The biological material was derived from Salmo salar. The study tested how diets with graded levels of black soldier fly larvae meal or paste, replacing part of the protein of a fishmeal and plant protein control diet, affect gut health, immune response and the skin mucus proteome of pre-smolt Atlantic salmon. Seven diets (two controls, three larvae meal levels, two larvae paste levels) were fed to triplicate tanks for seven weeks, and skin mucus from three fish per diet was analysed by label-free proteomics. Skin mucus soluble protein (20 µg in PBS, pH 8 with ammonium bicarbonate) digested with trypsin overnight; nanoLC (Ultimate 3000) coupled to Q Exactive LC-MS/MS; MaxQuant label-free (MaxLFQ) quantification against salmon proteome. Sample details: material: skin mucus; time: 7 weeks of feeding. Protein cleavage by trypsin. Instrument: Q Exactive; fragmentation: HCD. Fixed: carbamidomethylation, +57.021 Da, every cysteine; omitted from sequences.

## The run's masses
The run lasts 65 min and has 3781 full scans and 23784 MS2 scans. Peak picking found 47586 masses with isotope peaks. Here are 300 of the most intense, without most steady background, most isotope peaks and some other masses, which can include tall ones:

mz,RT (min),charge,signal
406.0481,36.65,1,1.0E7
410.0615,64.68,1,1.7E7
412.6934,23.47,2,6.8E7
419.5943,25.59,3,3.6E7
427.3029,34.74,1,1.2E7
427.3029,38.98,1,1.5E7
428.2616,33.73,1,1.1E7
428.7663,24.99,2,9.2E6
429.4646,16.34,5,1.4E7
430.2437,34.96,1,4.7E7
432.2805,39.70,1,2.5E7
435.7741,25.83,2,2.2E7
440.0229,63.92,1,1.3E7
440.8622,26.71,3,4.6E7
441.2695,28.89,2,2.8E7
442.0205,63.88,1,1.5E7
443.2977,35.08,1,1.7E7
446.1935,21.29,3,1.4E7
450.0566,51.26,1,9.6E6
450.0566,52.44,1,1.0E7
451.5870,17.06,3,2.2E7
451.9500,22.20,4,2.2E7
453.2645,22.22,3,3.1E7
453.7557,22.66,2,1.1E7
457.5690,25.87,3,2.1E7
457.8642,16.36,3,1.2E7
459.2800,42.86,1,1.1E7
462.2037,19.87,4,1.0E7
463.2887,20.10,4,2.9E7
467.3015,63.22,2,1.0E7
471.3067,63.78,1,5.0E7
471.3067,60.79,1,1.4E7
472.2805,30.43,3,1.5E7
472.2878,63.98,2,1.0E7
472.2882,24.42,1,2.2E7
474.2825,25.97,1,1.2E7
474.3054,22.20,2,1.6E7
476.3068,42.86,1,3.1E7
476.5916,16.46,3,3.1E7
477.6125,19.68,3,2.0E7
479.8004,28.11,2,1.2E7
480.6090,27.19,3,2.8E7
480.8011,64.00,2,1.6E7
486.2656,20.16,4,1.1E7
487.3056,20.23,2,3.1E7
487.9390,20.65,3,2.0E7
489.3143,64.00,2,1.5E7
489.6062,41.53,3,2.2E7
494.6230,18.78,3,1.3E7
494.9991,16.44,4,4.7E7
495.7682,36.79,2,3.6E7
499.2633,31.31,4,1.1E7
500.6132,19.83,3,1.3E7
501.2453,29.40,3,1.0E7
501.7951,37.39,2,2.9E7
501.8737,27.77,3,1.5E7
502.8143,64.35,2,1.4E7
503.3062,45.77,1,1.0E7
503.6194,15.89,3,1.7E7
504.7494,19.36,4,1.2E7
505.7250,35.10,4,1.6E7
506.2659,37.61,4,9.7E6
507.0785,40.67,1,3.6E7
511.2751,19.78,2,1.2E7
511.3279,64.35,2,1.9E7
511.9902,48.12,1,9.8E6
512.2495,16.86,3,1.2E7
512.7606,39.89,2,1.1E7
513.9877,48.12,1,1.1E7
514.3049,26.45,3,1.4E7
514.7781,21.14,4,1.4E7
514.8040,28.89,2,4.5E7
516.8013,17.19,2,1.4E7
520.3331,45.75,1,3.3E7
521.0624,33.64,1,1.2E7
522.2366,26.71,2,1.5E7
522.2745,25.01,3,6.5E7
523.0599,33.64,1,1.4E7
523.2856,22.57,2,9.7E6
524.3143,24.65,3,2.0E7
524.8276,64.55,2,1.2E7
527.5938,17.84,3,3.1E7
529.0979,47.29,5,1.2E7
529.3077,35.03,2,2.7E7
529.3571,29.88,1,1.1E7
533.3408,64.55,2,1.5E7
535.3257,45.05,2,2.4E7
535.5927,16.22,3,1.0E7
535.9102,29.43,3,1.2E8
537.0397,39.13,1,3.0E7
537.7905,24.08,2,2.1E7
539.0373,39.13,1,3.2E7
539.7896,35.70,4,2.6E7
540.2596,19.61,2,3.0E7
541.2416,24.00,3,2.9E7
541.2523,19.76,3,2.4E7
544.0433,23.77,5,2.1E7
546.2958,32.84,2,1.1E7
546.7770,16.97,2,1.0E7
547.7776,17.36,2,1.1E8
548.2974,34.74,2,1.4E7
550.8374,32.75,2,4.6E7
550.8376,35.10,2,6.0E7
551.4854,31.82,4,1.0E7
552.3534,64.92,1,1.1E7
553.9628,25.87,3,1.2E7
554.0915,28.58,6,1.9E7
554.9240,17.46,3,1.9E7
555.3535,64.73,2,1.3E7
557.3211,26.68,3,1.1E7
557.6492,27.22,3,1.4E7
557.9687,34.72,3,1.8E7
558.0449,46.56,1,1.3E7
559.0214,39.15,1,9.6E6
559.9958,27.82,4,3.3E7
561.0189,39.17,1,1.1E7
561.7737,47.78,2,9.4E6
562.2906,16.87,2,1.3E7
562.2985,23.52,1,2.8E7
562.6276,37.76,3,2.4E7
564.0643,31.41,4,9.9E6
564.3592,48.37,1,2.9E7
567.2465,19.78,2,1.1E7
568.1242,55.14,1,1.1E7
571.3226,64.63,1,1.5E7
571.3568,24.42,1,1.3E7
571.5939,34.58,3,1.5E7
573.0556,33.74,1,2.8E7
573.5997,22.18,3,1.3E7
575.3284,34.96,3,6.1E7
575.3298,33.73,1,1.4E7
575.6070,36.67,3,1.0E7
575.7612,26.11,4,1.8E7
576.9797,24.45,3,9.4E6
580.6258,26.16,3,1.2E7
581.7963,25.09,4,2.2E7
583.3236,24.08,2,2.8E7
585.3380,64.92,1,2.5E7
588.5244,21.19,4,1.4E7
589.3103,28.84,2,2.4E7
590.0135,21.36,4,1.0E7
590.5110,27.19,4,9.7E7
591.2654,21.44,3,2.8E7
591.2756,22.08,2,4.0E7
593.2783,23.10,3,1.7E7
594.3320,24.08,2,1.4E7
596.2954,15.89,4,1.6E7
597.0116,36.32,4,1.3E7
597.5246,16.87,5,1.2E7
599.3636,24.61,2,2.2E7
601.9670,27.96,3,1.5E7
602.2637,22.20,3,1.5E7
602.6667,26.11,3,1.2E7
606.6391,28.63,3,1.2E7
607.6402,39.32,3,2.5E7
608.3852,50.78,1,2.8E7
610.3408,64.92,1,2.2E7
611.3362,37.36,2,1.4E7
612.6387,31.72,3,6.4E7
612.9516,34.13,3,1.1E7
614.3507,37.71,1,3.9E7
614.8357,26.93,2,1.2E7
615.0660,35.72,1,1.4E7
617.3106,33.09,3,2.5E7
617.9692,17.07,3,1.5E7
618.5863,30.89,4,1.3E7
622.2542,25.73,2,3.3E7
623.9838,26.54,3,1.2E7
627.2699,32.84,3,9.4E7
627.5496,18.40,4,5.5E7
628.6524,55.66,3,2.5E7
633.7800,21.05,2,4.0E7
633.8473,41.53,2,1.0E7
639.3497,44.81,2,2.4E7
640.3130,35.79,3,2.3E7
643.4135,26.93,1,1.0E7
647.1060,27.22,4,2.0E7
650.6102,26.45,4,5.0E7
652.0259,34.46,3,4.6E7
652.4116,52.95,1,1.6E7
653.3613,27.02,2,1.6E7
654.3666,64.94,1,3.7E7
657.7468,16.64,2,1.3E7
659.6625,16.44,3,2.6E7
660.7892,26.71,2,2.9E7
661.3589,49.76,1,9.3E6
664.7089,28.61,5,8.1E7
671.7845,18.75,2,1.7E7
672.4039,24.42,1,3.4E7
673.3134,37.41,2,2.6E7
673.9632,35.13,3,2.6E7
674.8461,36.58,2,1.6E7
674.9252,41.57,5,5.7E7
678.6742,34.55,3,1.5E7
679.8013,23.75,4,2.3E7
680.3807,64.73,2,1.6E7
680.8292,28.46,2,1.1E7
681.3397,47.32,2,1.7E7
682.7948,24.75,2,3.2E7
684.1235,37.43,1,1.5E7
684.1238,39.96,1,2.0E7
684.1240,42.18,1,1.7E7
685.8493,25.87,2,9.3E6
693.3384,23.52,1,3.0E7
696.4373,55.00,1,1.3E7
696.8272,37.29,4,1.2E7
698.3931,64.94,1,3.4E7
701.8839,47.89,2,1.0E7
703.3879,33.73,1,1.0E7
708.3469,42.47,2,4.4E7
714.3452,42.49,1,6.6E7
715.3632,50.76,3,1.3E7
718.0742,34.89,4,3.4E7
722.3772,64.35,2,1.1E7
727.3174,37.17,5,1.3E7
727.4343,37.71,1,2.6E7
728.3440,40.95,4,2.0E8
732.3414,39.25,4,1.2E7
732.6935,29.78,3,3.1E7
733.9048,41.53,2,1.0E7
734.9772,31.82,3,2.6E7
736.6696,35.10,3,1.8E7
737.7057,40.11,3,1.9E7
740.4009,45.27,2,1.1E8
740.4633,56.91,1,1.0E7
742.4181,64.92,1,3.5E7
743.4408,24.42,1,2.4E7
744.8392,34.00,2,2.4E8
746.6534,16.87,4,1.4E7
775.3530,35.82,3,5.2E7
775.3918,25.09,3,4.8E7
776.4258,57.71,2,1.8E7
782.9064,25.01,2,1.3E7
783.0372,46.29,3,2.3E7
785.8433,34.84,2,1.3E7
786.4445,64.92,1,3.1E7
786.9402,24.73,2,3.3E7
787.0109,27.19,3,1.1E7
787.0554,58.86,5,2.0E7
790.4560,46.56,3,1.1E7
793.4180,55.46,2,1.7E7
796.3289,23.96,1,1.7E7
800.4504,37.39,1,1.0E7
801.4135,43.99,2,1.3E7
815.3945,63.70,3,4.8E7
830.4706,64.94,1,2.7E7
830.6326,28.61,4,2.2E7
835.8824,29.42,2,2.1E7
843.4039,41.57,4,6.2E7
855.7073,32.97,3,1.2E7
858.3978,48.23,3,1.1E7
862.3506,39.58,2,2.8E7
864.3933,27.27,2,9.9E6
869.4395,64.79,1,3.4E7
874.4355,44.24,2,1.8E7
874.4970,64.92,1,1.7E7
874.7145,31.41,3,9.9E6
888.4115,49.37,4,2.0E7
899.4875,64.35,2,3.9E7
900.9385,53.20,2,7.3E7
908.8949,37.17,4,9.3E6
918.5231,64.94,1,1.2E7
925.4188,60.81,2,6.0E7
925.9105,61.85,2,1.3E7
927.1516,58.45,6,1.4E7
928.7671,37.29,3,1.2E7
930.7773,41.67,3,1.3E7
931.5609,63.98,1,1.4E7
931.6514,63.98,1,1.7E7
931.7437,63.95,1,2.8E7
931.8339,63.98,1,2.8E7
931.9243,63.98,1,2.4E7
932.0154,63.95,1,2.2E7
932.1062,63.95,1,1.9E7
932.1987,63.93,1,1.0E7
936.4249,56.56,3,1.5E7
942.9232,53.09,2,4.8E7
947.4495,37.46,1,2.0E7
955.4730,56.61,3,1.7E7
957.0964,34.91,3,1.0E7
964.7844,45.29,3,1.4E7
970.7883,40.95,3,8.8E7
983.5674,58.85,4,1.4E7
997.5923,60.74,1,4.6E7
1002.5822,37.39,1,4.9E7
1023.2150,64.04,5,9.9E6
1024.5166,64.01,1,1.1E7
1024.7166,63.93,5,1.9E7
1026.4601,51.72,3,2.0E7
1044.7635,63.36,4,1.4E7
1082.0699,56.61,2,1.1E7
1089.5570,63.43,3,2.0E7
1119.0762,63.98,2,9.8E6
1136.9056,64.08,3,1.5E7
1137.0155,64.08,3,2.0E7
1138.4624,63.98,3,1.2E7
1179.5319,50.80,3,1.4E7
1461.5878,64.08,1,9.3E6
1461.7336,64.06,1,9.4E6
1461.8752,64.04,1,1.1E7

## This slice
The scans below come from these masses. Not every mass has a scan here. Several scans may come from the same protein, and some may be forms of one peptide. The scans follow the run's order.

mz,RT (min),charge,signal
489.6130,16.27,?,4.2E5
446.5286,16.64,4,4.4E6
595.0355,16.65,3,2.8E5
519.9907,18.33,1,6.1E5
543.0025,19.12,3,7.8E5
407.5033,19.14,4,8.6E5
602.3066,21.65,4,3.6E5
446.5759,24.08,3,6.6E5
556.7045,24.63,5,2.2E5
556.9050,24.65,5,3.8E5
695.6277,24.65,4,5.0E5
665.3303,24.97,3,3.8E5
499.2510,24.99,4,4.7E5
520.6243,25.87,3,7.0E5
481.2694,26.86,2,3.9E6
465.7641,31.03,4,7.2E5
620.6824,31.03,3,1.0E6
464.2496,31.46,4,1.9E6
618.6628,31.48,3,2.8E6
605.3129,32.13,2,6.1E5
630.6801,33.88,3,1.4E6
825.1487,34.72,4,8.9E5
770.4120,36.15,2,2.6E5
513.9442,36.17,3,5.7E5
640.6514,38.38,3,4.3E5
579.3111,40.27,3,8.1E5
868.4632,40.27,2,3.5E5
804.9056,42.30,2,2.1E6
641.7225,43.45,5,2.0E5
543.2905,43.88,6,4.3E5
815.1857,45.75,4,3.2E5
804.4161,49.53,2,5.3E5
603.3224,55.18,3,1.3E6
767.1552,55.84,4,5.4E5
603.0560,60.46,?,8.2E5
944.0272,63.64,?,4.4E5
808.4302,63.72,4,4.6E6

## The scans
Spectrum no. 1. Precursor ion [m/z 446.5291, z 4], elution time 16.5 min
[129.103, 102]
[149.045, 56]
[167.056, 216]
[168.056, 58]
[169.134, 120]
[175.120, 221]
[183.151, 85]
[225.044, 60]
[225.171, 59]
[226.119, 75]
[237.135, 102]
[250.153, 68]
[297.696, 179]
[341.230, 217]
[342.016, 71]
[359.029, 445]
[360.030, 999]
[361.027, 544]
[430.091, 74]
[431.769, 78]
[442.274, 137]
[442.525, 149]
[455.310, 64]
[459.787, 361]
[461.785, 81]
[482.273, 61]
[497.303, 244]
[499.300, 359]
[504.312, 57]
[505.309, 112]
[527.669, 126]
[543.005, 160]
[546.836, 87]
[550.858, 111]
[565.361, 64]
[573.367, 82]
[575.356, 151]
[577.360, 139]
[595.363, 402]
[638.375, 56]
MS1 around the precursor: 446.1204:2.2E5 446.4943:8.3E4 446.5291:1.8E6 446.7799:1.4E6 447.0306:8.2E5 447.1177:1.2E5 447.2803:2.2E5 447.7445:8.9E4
Identified fragments:
175.120 → y1+ +R
499.300 → y4+ +PQV
250.153 → y4++
461.785 → y8++
497.303 → y9++ +A
546.836 → y10++ +V
595.363 → y11++ +P
505.309 → y14+++ +APR
543.005 → y15+++ +I
341.230 → b3+ +RIA
297.696 → b5++ +PR
459.787 → b9++
482.273 → y4-NH3+
638.375 → y5-NH3+
577.360 → b5-NH3+
442.274 → precursor-NH3++++
226.119 → int(PQ)
442.525 → precursor-NH3++++ M+1
Match: RIAPRPVAGPLRPQVR
Estimated confidence: 99%

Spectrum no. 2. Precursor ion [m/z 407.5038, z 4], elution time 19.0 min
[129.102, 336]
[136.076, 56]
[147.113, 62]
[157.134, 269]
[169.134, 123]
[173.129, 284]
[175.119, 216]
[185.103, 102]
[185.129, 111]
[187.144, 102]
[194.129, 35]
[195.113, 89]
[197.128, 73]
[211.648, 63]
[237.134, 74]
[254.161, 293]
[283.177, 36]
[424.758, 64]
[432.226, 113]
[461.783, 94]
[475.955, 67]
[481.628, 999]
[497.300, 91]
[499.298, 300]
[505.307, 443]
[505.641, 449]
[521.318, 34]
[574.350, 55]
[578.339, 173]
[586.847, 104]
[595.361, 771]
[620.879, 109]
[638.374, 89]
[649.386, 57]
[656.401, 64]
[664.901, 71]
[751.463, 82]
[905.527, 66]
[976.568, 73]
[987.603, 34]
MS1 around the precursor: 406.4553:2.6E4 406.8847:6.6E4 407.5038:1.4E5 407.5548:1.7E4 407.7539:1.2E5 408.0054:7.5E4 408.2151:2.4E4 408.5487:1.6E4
Relative to scan 1, the neutral mass is about 156.10 Da lighter. The peaks in common include scan 1's y1+, y4+, y8++, y9++, y11++ and y14+++. Moved by the same mass: that scan's b3+ to 185.129 (b2+ here).
Identified fragments:
175.119 → y1+ +R
499.298 → y4+ +PQV
461.783 → y8++
497.300 → y9++ +A
595.361 → y11++ +PV
481.628 → y13+++ +PR
505.307 → y14+++ +A
185.129 → b2+ +IA
638.374 → y5-NH3+
751.463 → y6-NH3+
424.758 → y7-NH3++
905.527 → y8-NH3+
976.568 → y9-NH3+
586.847 → y11-NH3++
664.901 → y12-NH3++
157.134 → a2+
169.134 → int(PV-CO)
197.128 → int(PV)
254.161 → int(PR)
521.318 → int(PRPVA)
578.339 → int(PRPVAG)
505.641 → y14+++ M+1
Match: IAPRPVAGPLRPQVR
Estimated confidence: 99%

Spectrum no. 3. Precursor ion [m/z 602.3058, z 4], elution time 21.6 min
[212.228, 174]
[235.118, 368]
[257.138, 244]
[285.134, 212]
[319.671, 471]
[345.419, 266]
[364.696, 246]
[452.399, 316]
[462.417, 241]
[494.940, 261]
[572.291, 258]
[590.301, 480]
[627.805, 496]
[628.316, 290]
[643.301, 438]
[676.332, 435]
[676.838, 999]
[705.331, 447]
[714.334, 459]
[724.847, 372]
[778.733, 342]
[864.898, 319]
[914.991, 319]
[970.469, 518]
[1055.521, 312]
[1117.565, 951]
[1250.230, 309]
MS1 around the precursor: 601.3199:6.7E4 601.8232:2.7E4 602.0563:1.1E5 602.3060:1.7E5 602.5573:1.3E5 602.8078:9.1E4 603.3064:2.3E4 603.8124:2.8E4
Identified fragments:
590.301 → y4+
705.331 → y5+ +D
970.469 → y7+ +HK
1117.565 → y8+ +F
627.805 → y9++ +H
676.332 → y10++ +P
778.733 → y19+++
714.334 → b7+
572.291 → y4-H2O+
724.847 → y11-NH3++
235.118 → int(PH)
257.138 → int(HF-CO)
285.134 → int(HF)
676.838 → y10++ M+1
Match: APSRNGMLLNPHFHKDWQTR as its M+1 isotope
Estimated confidence: 80%
Runners-up: APSRNGMLLN(deam)PHFHKDWQTR, 10%
Deamidation and a 13C precursor both add about 1 Da.

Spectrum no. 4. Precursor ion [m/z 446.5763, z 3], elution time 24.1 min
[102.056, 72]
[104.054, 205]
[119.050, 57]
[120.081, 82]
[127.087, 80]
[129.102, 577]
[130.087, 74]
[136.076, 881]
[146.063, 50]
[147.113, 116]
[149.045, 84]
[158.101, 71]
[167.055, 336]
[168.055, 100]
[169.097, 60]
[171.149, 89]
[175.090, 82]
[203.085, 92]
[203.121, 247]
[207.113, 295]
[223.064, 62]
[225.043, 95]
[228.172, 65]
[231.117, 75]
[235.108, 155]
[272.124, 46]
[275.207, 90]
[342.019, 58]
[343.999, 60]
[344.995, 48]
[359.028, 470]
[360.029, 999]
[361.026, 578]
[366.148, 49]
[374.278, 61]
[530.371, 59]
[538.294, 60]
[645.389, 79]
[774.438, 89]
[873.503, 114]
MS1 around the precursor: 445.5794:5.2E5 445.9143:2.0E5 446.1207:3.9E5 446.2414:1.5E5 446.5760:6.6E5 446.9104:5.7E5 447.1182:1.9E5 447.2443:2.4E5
Identified fragments:
147.113 → y1+ +K
275.207 → y2+ +K
374.278 → y3+ +V
530.371 → y5+ +GV
645.389 → y6+ +D
774.438 → y7+ +E
873.503 → y8+ +V
235.108 → b2+ +YA
366.148 → b3+ +M
129.102 → y1-H2O+
130.087 → y1-NH3+
207.113 → a2+
272.124 → int(DGV)
102.056 → immonium E
104.054 → immonium M
136.076 → immonium Y
Match: YAMVVEDGVVKK
Estimated confidence: 99%

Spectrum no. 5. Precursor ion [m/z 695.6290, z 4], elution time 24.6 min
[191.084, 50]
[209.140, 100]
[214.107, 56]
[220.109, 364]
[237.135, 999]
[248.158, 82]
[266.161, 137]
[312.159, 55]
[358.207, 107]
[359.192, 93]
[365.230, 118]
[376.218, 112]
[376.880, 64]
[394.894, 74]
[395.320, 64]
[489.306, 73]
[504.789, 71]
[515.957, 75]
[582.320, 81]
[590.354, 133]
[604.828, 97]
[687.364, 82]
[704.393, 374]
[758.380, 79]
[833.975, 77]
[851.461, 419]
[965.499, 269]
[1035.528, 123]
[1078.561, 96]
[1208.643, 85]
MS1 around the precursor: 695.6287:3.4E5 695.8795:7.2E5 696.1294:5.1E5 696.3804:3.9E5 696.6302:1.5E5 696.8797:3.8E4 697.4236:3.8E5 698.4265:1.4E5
Identified fragments:
248.158 → y2+ +TK
376.218 → y3+ +Q
489.306 → y4+ +L
590.354 → y5+ +T
704.393 → y6+ +N
851.461 → y7+ +F
965.499 → y8+ +N
237.135 → b2+ +VH
365.230 → b3+ +K
358.207 → y3-H2O+
359.192 → y3-NH3+
687.364 → y6-NH3+
209.140 → a2+
266.161 → int(HK)
582.320 → int(PKVQE)
Match: VHKPPKVQEKCQLEINFNTLQTK
Estimated confidence: 90%

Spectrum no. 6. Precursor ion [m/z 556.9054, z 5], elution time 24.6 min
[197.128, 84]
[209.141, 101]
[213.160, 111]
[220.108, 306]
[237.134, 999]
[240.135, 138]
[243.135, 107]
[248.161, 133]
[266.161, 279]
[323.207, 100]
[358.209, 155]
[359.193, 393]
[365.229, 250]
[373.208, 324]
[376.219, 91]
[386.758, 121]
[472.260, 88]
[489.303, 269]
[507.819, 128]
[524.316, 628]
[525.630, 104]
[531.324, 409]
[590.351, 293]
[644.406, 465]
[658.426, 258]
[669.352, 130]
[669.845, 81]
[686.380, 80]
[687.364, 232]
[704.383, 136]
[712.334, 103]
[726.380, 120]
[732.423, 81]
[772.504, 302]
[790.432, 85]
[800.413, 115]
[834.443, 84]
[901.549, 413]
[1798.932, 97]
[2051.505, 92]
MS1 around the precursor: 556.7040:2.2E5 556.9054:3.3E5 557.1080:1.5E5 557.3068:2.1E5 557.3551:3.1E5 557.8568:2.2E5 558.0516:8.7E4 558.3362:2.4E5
Identified fragments:
248.161 → y2+ +TK
376.219 → y3+ +Q
489.303 → y4+ +L
590.351 → y5+ +T
237.134 → b2+ +VH
365.229 → b3+ +K
358.209 → y3-H2O+
359.193 → y3-NH3+
686.380 → y6-H2O+
687.364 → y6-NH3+
834.443 → y7-NH3+
209.141 → a2+
323.207 → int(KPP)
Match: VHKPPKVQEKCQLEINFNTLQTK as its M+1 isotope
Estimated confidence: 90%

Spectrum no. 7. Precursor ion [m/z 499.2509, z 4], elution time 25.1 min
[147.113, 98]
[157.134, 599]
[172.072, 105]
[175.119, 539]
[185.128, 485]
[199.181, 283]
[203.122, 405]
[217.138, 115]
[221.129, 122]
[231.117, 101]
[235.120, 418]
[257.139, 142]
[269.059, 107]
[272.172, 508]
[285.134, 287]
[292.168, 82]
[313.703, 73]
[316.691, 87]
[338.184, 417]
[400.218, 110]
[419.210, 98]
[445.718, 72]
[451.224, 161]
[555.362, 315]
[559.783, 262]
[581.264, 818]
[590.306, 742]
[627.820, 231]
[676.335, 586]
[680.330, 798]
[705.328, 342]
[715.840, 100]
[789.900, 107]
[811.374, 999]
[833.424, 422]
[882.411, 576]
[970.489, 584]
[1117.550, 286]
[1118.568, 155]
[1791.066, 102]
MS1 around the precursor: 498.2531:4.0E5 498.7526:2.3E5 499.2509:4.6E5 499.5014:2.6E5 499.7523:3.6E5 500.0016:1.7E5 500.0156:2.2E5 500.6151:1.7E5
Identified fragments:
175.119 → y1+ +R
590.306 → y4+ +WQT
705.328 → y5+ +D
833.424 → y6+ +K
970.489 → y7+ +H
1117.550 → y8+ +F
627.820 → y9++ +H
676.335 → y10++ +P
451.224 → y10+++
789.900 → y12++ +LN
172.072 → b2+ +NG
Match: NGMLLNPHFHKDWQTR
Estimated confidence: 99%

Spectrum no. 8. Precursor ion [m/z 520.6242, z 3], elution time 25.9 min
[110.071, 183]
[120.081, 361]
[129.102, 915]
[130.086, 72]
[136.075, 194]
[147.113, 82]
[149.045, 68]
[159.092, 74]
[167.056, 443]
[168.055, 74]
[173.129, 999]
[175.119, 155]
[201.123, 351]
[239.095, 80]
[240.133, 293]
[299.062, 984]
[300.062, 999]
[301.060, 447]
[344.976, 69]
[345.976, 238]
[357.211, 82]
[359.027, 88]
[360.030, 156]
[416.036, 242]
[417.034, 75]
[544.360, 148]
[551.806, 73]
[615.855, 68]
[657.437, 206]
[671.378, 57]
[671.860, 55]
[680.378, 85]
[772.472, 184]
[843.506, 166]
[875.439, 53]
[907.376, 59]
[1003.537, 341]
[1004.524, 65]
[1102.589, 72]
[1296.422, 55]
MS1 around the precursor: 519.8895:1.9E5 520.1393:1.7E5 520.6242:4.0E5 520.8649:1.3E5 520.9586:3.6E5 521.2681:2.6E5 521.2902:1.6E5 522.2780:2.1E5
Identified fragments:
147.113 → y1+ +K
544.360 → y5+
657.437 → y6+ +L
772.472 → y7+ +D
843.506 → y8+ +A
1003.537 → y9+ +C
1102.589 → y10+ +V
551.806 → y10++
615.855 → y11++ +K
680.378 → y12++ +E
201.123 → b2+ +SL
671.860 → b12++
129.102 → y1-H2O+
130.086 → y1-NH3+
671.378 → y12-H2O++
173.129 → a2+
357.211 → int(EKV)
Match: SLEKVCADLIRGAK
Estimated confidence: 99%

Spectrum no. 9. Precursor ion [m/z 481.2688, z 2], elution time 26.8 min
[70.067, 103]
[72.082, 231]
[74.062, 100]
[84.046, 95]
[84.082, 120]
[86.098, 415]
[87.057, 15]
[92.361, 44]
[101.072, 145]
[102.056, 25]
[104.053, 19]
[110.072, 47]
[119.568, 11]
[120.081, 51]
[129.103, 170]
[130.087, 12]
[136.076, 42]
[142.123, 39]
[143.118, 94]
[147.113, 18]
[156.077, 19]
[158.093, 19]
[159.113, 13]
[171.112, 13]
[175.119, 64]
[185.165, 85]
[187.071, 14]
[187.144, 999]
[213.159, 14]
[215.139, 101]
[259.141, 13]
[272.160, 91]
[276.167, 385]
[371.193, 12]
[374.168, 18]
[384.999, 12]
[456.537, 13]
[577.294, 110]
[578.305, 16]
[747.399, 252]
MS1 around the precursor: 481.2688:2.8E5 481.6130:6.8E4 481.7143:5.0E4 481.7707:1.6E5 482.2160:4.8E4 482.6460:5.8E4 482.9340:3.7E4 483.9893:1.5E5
Identified fragments:
175.119 → y1+ +R
276.167 → y2+ +T
577.294 → y5+ +SVD
747.399 → y7+ +GI
215.139 → b2+ +TI
272.160 → b3+ +G
158.093 → y1-NH3+
259.141 → y2-NH3+
374.168 → y3-NH3+
187.144 → a2+
143.118 → int(IG-CO)
171.112 → int(IG)
72.082 → immonium V
86.098 → immonium L/I
Match: TIGISVDTR
Estimated confidence: 98%

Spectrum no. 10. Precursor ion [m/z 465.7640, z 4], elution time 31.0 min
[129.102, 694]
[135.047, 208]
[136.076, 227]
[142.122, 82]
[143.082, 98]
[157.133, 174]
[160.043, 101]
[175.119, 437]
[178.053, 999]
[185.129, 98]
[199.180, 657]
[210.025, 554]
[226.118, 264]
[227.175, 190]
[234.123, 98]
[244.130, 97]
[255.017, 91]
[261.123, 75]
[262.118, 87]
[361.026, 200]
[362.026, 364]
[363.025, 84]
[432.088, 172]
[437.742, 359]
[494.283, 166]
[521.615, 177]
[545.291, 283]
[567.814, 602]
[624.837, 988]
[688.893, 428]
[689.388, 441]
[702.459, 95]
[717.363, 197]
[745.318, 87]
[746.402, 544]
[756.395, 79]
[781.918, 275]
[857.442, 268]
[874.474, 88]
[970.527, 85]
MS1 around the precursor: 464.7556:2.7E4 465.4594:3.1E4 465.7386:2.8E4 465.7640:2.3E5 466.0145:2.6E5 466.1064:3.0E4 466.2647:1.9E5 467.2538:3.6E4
Identified fragments:
175.119 → y1+ +R
874.474 → y7+
437.742 → y7++
494.283 → y8++ +I
567.814 → y9++ +F
624.837 → y10++ +N
688.893 → y11++ +K
746.402 → y12++ +D
781.918 → y13++ +A
521.615 → y13+++
545.291 → y14+++ +A
227.175 → b2+ +IL
756.395 → y6-NH3+
857.442 → y7-NH3+
970.527 → y8-NH3+
199.180 → a2+
143.082 → int(AA)
157.133 → int(LA-CO)
185.129 → int(LA)
234.123 → int(NF-CO)
244.130 → int(DK)
262.118 → int(NF)
Match: ILAADKNFITAEELRR
Estimated confidence: 99%

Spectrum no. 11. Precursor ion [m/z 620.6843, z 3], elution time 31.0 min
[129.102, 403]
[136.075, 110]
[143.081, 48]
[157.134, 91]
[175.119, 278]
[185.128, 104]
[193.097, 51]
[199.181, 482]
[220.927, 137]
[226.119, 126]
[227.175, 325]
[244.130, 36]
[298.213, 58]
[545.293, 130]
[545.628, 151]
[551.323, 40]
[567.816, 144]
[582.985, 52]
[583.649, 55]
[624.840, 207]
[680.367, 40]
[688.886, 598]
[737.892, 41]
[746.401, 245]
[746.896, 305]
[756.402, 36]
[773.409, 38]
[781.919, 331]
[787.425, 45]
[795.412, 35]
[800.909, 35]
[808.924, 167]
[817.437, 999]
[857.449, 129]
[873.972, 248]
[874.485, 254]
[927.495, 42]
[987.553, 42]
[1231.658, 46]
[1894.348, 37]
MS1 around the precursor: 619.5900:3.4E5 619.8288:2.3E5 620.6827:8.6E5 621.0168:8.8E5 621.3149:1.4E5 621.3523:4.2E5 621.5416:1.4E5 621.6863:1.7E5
The same neutral mass as scan 10, in a different charge state and at about the same time. Recurring here: that scan's b2+, y1+, y9++, y10++, y11++, y12++, y13++ and y14+++.
Identified fragments:
175.119 → y1+ +R
987.553 → y8+
567.816 → y9++ +F
624.840 → y10++ +N
688.886 → y11++ +K
746.401 → y12++ +D
781.919 → y13++ +A
817.437 → y14++ +A
545.293 → y14+++
873.972 → y15++ +L
582.985 → y15+++
227.175 → b2+ +IL
298.213 → b3+ +A
756.402 → y6-NH3+
857.449 → y7-NH3+
680.367 → y11-NH3++
737.892 → y12-NH3++
773.409 → y13-NH3++
808.924 → y14-NH3++
199.181 → a2+
143.081 → int(AA)
157.134 → int(LA-CO)
185.128 → int(LA)
244.130 → int(DK)
545.628 → y14+++ M+1
Match: ILAADKNFITAEELRR
Estimated confidence: 99%

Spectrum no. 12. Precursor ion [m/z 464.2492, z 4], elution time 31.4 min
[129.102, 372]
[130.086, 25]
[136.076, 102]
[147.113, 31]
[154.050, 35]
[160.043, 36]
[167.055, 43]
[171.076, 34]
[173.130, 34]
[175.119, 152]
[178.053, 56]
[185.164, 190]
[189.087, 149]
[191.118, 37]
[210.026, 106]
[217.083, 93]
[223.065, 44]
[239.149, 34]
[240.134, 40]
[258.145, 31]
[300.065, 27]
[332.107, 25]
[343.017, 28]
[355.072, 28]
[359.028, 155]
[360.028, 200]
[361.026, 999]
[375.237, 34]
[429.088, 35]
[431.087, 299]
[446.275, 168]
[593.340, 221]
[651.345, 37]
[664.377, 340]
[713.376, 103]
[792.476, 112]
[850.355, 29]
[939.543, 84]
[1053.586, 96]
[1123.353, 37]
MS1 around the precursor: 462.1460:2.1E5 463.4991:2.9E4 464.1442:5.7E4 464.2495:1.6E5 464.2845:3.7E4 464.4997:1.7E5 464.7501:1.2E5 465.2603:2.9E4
Identified fragments:
175.119 → y1+ +R
375.237 → y3+ +SL
446.275 → y4+ +A
593.340 → y5+ +F
664.377 → y6+ +A
792.476 → y7+ +K
939.543 → y8+ +F
1053.586 → y9+ +N
713.376 → y12++ +DEK
185.164 → a2+
332.107 → int(SED)
Match: VISEDEKNFKAFASLR
Estimated confidence: 99%

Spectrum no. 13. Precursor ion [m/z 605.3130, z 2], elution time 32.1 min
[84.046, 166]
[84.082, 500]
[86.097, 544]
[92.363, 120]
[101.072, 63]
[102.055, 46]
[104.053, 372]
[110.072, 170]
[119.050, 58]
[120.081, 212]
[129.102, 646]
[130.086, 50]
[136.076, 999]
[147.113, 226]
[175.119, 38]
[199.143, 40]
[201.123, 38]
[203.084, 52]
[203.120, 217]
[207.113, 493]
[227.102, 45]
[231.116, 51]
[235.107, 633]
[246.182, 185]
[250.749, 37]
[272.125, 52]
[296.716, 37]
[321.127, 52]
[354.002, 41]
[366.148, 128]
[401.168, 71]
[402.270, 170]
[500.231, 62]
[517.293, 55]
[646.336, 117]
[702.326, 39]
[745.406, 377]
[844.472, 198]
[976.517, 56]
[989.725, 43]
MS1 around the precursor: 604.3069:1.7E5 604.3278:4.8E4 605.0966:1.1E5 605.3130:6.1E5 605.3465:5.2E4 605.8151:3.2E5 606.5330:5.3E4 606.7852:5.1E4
Against scan 4, the neutral mass is about 128.10 Da lighter. Shared peaks include scan 4's b2+, b3+ and y1+. Shifted by that mass: scan 4's y3+ to 246.182 (y2+ here), y5+ to 402.270 (y4+ here), y6+ to 517.293 (y5+ here), y7+ to 646.336 (y6+ here), y8+ to 745.406 (y7+ here).
Identified fragments:
147.113 → y1+ +K
246.182 → y2+ +V
402.270 → y4+ +GV
517.293 → y5+ +D
646.336 → y6+ +E
745.406 → y7+ +V
844.472 → y8+ +V
235.107 → b2+ +YA
366.148 → b3+ +M
129.102 → y1-H2O+
130.086 → y1-NH3+
207.113 → a2+
199.143 → int(VV)
203.084 → int(AM)
203.120 → int(MV-CO)
231.116 → int(MV)
272.125 → int(DGV)
401.168 → int(VEDG)
84.046 → immonium E-H2O
84.082 → immonium K-NH3
102.055 → immonium E
104.053 → immonium M
136.076 → immonium Y
Match: YAMVVEDGVVK
Estimated confidence: 99%

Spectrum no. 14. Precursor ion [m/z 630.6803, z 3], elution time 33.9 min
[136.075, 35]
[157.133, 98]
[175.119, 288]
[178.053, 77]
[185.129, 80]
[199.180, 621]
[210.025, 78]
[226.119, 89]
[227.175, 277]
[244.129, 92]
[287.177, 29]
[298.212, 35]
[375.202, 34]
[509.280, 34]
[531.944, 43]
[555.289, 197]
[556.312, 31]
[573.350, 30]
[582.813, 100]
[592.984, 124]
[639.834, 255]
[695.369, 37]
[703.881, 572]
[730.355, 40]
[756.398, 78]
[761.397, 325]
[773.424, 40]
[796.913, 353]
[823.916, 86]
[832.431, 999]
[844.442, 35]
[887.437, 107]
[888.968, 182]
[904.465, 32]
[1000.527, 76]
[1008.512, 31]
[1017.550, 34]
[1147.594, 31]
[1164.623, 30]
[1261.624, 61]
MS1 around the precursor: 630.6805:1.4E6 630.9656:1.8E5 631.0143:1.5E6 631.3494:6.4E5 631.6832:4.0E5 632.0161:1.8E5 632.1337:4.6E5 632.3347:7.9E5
Identified fragments:
175.119 → y1+ +R
573.350 → y4+ +ELR
287.177 → y4++
773.424 → y6+ +AE
904.465 → y7+ +M
1017.550 → y8+ +I
509.280 → y8++
1164.623 → y9+ +F
582.813 → y9++
639.834 → y10++ +N
703.881 → y11++ +K
761.397 → y12++ +D
796.913 → y13++ +A
832.431 → y14++ +A
555.289 → y14+++
888.968 → y15++ +L
592.984 → y15+++
227.175 → b2+ +IL
298.212 → b3+ +A
756.398 → y6-NH3+
887.437 → y7-NH3+
1000.527 → y8-NH3+
1147.594 → y9-NH3+
1261.624 → y10-NH3+
695.369 → y11-NH3++
823.916 → y14-NH3++
199.180 → a2+
157.133 → int(LA-CO)
185.129 → int(LA)
244.129 → int(DK)
375.202 → int(NFI)
Match: ILAADKNFIMAEELRR
Estimated confidence: 99%

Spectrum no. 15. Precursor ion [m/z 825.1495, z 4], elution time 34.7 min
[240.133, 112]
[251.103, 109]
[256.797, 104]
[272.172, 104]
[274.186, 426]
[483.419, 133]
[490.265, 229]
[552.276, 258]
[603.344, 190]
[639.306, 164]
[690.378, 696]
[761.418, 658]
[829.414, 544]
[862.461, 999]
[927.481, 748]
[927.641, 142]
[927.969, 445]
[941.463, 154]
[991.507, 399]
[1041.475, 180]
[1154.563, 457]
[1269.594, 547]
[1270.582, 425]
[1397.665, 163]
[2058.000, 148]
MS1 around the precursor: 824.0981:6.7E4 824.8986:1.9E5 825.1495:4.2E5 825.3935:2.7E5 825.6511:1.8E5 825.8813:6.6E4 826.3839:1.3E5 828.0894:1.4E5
Identified fragments:
274.186 → y2+ +VR
490.265 → y4+ +SE
603.344 → y5+ +L
690.378 → y6+ +S
761.418 → y7+ +A
862.461 → y8+ +T
991.507 → y9+ +E
1154.563 → y10+ +Y
1269.594 → y11+ +D
1397.665 → y12+ +K
552.276 → b5+
639.306 → b6+ +S
1041.475 → b9+ +WTD
Match: ATIHESWTDGKEAMLTQKDYETASLSEVR as its M+1 isotope
Estimated confidence: 90%

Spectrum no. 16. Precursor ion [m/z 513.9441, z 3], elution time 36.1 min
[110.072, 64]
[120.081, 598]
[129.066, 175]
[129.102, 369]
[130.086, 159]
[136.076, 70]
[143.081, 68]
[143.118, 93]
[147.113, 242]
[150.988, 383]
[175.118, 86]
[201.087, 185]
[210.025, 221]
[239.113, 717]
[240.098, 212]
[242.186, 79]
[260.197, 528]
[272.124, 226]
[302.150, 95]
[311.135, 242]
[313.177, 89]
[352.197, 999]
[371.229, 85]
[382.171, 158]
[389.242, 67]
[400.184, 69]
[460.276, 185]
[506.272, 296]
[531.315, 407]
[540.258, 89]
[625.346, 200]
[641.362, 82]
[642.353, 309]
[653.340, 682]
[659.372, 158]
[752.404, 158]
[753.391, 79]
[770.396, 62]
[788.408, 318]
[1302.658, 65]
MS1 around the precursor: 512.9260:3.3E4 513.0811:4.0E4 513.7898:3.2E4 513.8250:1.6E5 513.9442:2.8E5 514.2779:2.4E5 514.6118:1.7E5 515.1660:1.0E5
Identified fragments:
147.113 → y1+ +K
260.197 → y2+ +L
389.242 → y3+ +E
460.276 → y4+ +A
531.315 → y5+ +A
659.372 → y6+ +Q
788.408 → y7+ +E
239.113 → b2+ +TH
352.197 → b3+ +L
506.272 → b5+ +PG
653.340 → b6+ +F
752.404 → b7+ +V
129.102 → y1-H2O+
130.086 → y1-NH3+
242.186 → y2-H2O+
371.229 → y3-H2O+
641.362 → y6-H2O+
625.346 → a6+
143.081 → int(AA)
201.087 → int(AE)
272.124 → int(AAE)
302.150 → int(PGF)
400.184 → int(EQAA)
110.072 → immonium H
120.081 → immonium F
Match: THLPGFVEQAAELK
Estimated confidence: 99%

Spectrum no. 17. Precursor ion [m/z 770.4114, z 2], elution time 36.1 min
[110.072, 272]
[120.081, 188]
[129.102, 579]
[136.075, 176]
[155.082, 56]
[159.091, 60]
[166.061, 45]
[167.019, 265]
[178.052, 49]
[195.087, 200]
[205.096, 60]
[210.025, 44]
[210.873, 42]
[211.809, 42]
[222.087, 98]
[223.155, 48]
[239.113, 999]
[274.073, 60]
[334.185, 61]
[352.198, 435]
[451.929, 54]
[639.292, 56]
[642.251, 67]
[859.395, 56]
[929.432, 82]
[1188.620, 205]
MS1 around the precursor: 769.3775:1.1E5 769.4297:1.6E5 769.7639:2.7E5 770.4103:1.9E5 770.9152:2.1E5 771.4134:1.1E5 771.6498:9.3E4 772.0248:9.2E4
Identified fragments:
1188.620 → y11+
239.113 → b2+ +TH
352.198 → b3+ +L
129.102 → y1-H2O+
334.185 → b3-H2O+
155.082 → int(PG)
205.096 → int(GF)
110.072 → immonium H
120.081 → immonium F
Match: THLPGFVEQAAELK
Estimated confidence: 60%

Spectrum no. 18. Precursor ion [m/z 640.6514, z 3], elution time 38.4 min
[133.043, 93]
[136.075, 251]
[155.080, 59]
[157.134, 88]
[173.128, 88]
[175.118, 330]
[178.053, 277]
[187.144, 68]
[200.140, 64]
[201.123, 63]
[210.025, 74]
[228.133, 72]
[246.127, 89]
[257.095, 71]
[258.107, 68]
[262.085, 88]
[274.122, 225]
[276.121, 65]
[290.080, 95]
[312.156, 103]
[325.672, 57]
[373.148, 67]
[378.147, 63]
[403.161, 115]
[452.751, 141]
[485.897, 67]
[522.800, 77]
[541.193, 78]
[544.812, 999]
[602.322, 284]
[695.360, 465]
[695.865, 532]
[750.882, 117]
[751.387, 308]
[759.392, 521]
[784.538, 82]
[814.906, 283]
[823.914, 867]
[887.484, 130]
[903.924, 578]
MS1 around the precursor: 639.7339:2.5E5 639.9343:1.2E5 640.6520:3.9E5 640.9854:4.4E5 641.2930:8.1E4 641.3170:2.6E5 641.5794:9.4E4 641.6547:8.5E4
Identified fragments:
175.118 → y1+ +R
452.751 → y8++
544.812 → y10++ +AL
602.322 → y11++ +D
695.360 → y12++ +W
759.392 → y13++ +Q
823.914 → y14++ +E
903.924 → y15++ +C
274.122 → b2+ +IC
403.161 → b3+ +E
750.882 → y13-NH3++
814.906 → y14-H2O++
246.127 → a2+
173.128 → int(SL-CO)
201.123 → int(SL)
258.107 → int(EQ)
262.085 → int(CE-CO)
290.080 → int(CE)
373.148 → int(WDA)
133.043 → immonium C(cam)
695.865 → y12++ M+1
Match: ICEQWDALGSLTQSRR
Estimated confidence: 99%

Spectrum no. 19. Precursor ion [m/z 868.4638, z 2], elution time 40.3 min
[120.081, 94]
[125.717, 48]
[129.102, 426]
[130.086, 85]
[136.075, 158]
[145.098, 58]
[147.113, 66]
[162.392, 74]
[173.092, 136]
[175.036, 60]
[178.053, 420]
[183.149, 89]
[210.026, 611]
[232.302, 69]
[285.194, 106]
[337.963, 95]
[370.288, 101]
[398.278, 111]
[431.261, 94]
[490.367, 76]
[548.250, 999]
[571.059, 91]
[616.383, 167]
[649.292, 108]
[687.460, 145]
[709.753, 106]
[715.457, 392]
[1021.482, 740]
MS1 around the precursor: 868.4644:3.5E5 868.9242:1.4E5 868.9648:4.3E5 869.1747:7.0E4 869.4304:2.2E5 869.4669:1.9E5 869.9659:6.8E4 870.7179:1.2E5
Identified fragments:
147.113 → y1+ +K
548.250 → y5+
649.292 → y6+ +T
1021.482 → y10+
285.194 → b3+ +KGV
398.278 → b4+ +L
616.383 → b6+ +FA
715.457 → b7+ +V
129.102 → y1-H2O+
130.086 → y1-NH3+
687.460 → a7+
120.081 → immonium F
Match: KGVLFAVPGAFTPGCSK
Estimated confidence: 90%

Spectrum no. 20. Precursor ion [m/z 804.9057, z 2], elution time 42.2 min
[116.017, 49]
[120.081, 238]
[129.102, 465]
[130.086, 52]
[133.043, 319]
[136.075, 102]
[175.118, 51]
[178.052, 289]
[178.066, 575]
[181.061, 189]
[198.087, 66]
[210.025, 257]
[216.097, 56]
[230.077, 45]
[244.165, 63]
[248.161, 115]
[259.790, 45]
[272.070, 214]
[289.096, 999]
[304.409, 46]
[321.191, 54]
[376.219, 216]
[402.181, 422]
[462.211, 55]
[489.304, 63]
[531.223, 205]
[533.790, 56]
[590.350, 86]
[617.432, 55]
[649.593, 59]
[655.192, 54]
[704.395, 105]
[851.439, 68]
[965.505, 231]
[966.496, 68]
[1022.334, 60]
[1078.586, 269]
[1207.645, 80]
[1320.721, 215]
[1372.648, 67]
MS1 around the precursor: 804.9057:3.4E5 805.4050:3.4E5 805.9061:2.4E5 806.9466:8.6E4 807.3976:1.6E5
Relative to scan 5, the neutral mass is about 1170.69 Da lighter. Shared peaks include that scan's y2+, y3+, y4+, y5+, y6+ and y8+.
Identified fragments:
248.161 → y2+ +TK
376.219 → y3+ +Q
489.304 → y4+ +L
590.350 → y5+ +T
704.395 → y6+ +N
965.505 → y8+ +NF
1078.586 → y9+ +I
1320.721 → y11+ +LE
289.096 → b2+ +CQ
402.181 → b3+ +L
531.223 → b4+ +E
129.102 → y1-H2O+
130.086 → y1-NH3+
272.070 → b2-NH3+
133.043 → a1+
198.087 → int(NT-H2O)
216.097 → int(NT)
120.081 → immonium F
Match: CQLEINFNTLQTK
Estimated confidence: 99%

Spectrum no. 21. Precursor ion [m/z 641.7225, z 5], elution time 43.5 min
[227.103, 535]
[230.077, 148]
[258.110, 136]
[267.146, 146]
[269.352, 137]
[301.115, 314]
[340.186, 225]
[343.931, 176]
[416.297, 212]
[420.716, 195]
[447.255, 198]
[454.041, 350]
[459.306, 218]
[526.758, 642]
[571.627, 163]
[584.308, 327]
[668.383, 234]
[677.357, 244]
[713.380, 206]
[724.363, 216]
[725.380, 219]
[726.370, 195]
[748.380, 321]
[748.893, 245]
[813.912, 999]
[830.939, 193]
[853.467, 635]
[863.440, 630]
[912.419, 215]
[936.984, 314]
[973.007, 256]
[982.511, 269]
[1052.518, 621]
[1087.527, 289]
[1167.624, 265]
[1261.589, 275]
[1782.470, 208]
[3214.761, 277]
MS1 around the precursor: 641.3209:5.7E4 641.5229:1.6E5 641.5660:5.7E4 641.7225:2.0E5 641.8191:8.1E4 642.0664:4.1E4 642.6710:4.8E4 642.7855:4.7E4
Identified fragments:
459.306 → y4+
853.467 → y8+
982.511 → y9+ +E
1167.624 → y11+ +GK
677.357 → y12++ +W
813.912 → y15++ +MAA
863.440 → y16++ +V
936.984 → y17++ +F
584.308 → b6+
267.146 → b3-H2O+
912.419 → b9-H2O+
230.077 → int(ND)
258.110 → int(QE)
301.115 → int(NDA)
Match: GVQEVACVSVNDAFVMAAWGKEHGAEGKVR as its M+3 isotope
Estimated confidence: 65%
Runners-up: GVQEVACVSVN(deam)DAFVMAAWGKEHGAEGKVR as its M+2 isotope, 25%
Deamidation and a 13C precursor both add about 1 Da.

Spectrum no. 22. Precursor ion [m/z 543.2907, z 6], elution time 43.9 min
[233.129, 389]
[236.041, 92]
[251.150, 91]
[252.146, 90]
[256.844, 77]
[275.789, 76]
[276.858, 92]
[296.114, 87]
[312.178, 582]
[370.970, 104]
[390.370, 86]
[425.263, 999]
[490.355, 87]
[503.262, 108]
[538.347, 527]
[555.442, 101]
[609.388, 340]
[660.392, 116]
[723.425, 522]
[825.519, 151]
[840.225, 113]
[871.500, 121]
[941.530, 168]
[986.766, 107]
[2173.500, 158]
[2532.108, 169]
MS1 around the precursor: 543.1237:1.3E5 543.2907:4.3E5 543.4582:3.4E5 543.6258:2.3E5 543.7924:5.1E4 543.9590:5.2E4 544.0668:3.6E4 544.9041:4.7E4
Identified fragments:
312.178 → y2+ +HR
425.263 → y3+ +I
538.347 → y4+ +L
609.388 → y5+ +A
723.425 → y6+ +N
941.530 → y8+ +AF
251.150 → int(HI)
503.262 → int(PYKN)
Match: TAPYKNVNVQNFHISWKDGLAFNALIHR as its M+1 isotope
Estimated confidence: 55%

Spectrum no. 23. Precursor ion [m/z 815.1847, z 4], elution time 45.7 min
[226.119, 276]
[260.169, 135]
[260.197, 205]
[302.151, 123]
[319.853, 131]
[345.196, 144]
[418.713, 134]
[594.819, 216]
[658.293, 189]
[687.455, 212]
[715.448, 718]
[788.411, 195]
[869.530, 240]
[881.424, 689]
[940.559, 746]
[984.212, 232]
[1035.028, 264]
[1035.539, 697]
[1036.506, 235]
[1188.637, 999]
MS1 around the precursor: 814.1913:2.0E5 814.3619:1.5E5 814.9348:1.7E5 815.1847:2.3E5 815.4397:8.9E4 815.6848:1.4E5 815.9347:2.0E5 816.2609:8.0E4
Identified fragments:
260.197 → y2+ +LK
788.411 → y7+
1188.637 → y11+
594.819 → y11++
1035.028 → y19++
715.448 → b7+
869.530 → b9+ +PG
940.559 → b10+ +A
687.455 → a7+
226.119 → int(PGA)
302.151 → int(PGF)
1035.539 → y19++ M+1
Match: KGVLFAVPGAFTPGCSKTHLPGFVEQAAELK as its M+1 isotope
Estimated confidence: 60%

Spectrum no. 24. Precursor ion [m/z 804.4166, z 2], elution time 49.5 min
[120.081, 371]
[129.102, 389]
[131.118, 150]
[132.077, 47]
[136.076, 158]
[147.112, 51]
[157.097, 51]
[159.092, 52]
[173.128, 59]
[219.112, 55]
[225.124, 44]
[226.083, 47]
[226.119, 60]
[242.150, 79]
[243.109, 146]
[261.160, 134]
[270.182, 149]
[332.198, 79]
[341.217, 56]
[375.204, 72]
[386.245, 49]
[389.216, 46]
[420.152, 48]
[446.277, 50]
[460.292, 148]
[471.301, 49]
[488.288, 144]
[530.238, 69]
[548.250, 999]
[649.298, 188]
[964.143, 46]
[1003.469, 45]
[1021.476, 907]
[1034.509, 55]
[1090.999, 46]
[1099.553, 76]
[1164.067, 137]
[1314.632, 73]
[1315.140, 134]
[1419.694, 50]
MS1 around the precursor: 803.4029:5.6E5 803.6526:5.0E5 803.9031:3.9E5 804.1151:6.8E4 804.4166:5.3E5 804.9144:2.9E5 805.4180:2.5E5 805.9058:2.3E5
Relative to scan 19, the neutral mass is about 128.09 Da lighter. Shared peaks include scan 19's y1+, y5+, y6+ and y10+. Moved by the same mass: scan 19's b3+ to 157.097 (b2+ here), b4+ to 270.182 (b3+ here), b6+ to 488.288 (b5+ here).
Identified fragments:
147.112 → y1+ +K
548.250 → y5+
649.298 → y6+ +T
1021.476 → y10+
157.097 → b2+ +GV
270.182 → b3+ +L
488.288 → b5+ +FA
530.238 → y5-H2O+
1003.469 → y10-H2O+
129.102 → a2+
460.292 → a5+
219.112 → int(FA)
226.119 → int(PGA)
261.160 → int(LF)
332.198 → int(LFA)
120.081 → immonium F
Match: GVLFAVPGAFTPGCSK
Estimated confidence: 90%

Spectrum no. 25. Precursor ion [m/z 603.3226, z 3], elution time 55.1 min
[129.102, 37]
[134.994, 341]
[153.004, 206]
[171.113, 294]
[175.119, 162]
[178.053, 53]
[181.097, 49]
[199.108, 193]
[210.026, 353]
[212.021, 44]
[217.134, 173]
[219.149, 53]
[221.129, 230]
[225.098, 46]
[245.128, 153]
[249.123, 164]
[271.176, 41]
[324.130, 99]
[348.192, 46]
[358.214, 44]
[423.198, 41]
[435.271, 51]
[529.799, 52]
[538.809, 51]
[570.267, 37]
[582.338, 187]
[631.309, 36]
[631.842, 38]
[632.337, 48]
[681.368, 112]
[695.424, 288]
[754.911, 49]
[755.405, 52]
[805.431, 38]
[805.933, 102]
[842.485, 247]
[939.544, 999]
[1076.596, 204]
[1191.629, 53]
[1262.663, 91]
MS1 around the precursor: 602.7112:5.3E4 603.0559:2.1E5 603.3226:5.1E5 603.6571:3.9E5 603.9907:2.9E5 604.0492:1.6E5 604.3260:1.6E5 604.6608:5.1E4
Identified fragments:
175.119 → y1+ +R
435.271 → y3+ +FI
582.338 → y4+ +F
695.424 → y5+ +L
842.485 → y6+ +F
939.544 → y7+ +P
1076.596 → y8+ +H
538.809 → y8++
1191.629 → y9+ +D
1262.663 → y10+ +A
631.842 → y10++
681.368 → y11++ +V
754.911 → y12++ +F
805.431 → y13++ +T
199.108 → b2+ +TP
271.176 → y2-NH3+
181.097 → b2-H2O+
171.113 → a2+
217.134 → int(PF-CO)
221.129 → int(TF-CO)
245.128 → int(PF)
249.123 → int(TF)
324.130 → int(ADH)
348.192 → int(TFV)
358.214 → int(PFL)
423.198 → int(VADH)
631.309 → int(PTFVAD)
Match: TPTFVADHPFLFFIR
Estimated confidence: 99%

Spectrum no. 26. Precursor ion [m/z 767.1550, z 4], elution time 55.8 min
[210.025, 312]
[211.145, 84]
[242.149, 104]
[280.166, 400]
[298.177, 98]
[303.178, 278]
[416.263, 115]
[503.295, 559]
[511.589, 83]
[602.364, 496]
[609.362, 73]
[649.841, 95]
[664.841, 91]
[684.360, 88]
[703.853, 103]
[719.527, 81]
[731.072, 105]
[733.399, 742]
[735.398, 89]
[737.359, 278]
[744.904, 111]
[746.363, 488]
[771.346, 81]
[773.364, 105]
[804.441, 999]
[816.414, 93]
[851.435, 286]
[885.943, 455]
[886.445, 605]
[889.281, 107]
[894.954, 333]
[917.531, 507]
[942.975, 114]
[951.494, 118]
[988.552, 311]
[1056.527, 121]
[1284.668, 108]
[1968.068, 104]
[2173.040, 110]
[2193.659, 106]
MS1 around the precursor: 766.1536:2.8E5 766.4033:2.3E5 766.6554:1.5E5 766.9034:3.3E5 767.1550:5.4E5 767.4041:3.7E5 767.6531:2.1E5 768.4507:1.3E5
Identified fragments:
303.178 → y3+ +GAR
416.263 → y4+ +L
503.295 → y5+ +S
602.364 → y6+ +V
733.399 → y7+ +M
804.441 → y8+ +A
917.531 → y9+ +L
746.363 → b13++
851.435 → b15++ +PL
894.954 → b16++ +S
951.494 → b17++ +I
737.359 → b13-H2O++
885.943 → b16-H2O++
886.445 → b16-NH3++
942.975 → b17-NH3++
211.145 → int(PL)
242.149 → int(LGA)
280.166 → int(SPL-H2O)
298.177 → int(SPL)
Match: ITEHNKTGNVFYSPLSISSALAMVSLGAR as its M+2 isotope
Estimated confidence: 90%

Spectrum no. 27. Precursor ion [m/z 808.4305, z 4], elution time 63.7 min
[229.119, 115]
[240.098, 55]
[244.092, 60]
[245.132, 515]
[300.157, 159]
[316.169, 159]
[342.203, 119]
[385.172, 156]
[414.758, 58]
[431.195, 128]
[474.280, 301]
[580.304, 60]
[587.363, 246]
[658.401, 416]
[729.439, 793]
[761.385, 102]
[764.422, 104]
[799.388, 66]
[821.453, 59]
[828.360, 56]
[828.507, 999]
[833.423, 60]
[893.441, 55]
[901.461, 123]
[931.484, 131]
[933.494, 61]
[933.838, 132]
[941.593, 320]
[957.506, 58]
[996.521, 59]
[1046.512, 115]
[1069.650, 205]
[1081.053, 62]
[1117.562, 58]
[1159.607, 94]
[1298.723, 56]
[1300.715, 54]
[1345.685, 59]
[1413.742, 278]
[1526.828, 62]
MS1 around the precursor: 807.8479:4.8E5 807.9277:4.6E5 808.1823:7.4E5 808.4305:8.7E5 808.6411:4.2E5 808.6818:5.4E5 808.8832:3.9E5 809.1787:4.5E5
Identified fragments:
474.280 → y4+
587.363 → y5+ +L
658.401 → y6+ +A
729.439 → y7+ +A
828.507 → y8+ +V
414.758 → y8++
941.593 → y9+ +I
1069.650 → y10+ +Q
1298.723 → y12+ +ND
1413.742 → y13+ +D
1526.828 → y14+ +L
1300.715 → y24++
245.132 → b2+ +ML
316.169 → b3+ +A
431.195 → b4+ +D
229.119 → int(DL)
244.092 → int(DQ)
300.157 → int(LAD)
342.203 → int(DLL)
385.172 → int(ADPT)
Match: MLADPTGEFTKAVDLLLDNDQIVAALGNKR as its M+2 isotope
Estimated confidence: 90%

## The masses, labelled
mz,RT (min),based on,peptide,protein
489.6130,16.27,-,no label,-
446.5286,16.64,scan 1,RIAPRPVAGPLRPQVR,60S ribosomal protein L13 (A0A1S3PSX4)
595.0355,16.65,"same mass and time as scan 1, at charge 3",RIAPRPVAGPLRPQVR,60S ribosomal protein L13 (A0A1S3PSX4)
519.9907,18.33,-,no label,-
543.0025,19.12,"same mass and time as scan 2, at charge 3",IAPRPVAGPLRPQVR,60S ribosomal protein L13 (A0A1S3PSX4)
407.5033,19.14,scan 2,IAPRPVAGPLRPQVR,60S ribosomal protein L13 (A0A1S3PSX4)
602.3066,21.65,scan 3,APSRNGMLLNPHFHKDWQTR as its M+1 isotope (uncertain),60S ribosomal protein L13 (A0A1S3PSX4)
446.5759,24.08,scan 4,YAMVVEDGVVKK,Peroxiredoxin-5 (A0A1S3L0Y0)
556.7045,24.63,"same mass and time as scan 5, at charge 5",VHKPPKVQEKCQLEINFNTLQTK,Alpha-actinin-4 isoform X5 (A0A1S3NRI9)
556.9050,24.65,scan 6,VHKPPKVQEKCQLEINFNTLQTK as its M+1 isotope,Alpha-actinin-4 isoform X5 (A0A1S3NRI9)
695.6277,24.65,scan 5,VHKPPKVQEKCQLEINFNTLQTK,Alpha-actinin-4 isoform X5 (A0A1S3NRI9)
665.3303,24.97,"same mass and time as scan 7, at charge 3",NGMLLNPHFHKDWQTR,60S ribosomal protein L13 (A0A1S3PSX4)
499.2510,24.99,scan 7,NGMLLNPHFHKDWQTR,60S ribosomal protein L13 (A0A1S3PSX4)
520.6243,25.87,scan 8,SLEKVCADLIRGAK,rps20
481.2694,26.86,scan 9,TIGISVDTR,60S ribosomal protein L13 (A0A1S3PSX4)
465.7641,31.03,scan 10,ILAADKNFITAEELRR,a variant or close relative of Alpha-actinin-4 isoform X5 (A0A1S3NRI9)
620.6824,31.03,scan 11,ILAADKNFITAEELRR,a variant or close relative of Alpha-actinin-4 isoform X5 (A0A1S3NRI9)
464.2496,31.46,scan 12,VISEDEKNFKAFASLR,60S ribosomal protein L13 (A0A1S3PSX4)
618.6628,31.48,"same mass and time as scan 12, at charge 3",VISEDEKNFKAFASLR,60S ribosomal protein L13 (A0A1S3PSX4)
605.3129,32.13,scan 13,YAMVVEDGVVK,Peroxiredoxin-5 (A0A1S3L0Y0)
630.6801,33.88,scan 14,ILAADKNFIMAEELRR,Alpha-actinin-4 isoform X5 (A0A1S3NRI9)
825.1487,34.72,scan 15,ATIHESWTDGKEAMLTQKDYETASLSEVR as its M+1 isotope,Alpha-actinin-4 isoform X5 (A0A1S3NRI9)
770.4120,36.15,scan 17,THLPGFVEQAAELK (uncertain),"Peroxiredoxin-5 (A0A1S3L0Y0), if the peptide is right"
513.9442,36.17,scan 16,THLPGFVEQAAELK,Peroxiredoxin-5 (A0A1S3L0Y0)
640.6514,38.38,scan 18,ICEQWDALGSLTQSRR,Alpha-actinin-4 isoform X5 (A0A1S3NRI9)
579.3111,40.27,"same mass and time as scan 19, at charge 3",KGVLFAVPGAFTPGCSK,Peroxiredoxin-5 (A0A1S3L0Y0)
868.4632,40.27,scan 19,KGVLFAVPGAFTPGCSK,Peroxiredoxin-5 (A0A1S3L0Y0)
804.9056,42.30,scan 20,CQLEINFNTLQTK,Alpha-actinin-4 isoform X5 (A0A1S3NRI9)
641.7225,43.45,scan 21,GVQEVACVSVNDAFVMAAWGKEHGAEGKVR as its M+3 isotope (uncertain),Peroxiredoxin-5 (A0A1S3L0Y0)
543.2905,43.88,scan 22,TAPYKNVNVQNFHISWKDGLAFNALIHR as its M+1 isotope (uncertain),"Alpha-actinin-4 isoform X5 (A0A1S3NRI9), if the peptide is right"
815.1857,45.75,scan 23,KGVLFAVPGAFTPGCSKTHLPGFVEQAAELK as its M+1 isotope (uncertain),"Peroxiredoxin-5 (A0A1S3L0Y0), if the peptide is right"
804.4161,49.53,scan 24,GVLFAVPGAFTPGCSK,Peroxiredoxin-5 (A0A1S3L0Y0)
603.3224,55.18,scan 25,TPTFVADHPFLFFIR,Serpin B6 (A0ABM3E6J5)
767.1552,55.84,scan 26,ITEHNKTGNVFYSPLSISSALAMVSLGAR as its M+2 isotope,Serpin B6 (A0ABM3E6J5)
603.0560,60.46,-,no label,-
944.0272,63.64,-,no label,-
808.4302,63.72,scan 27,MLADPTGEFTKAVDLLLDNDQIVAALGNKR as its M+2 isotope,Peroxiredoxin-5 (A0A1S3L0Y0)

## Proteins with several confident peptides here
- Scans 1, 2, 3, 7, 9 and 12: 6 peptides of 60S ribosomal protein L13 (LOC106587182, A0A1S3PSX4). These scans cover residues 2-21, 45-60, 93-101 and 168-183 of its 211 residues.
- Scans 4, 13, 16, 19, 21, 24 and 27: 7 peptides of Peroxiredoxin-5 (LOC106563481, A0A1S3L0Y0). These scans cover residues 60-90, 93-152 and 156-167 of its 190 residues. Scans 17 and 23 may belong here too.
- Scans 5, 6, 10, 11, 14, 15, 18 and 20: 6 peptides of Alpha-actinin-4 isoform X5 (LOC106580854, A0A1S3NRI9) or of its close relatives. Scan 22 may belong here too.
- Scans 25 and 26: 2 peptides of Serpin B6 (LOC106590292, A0ABM3E6J5). These scans cover residues 19-47 and 381-395 of its 412 residues.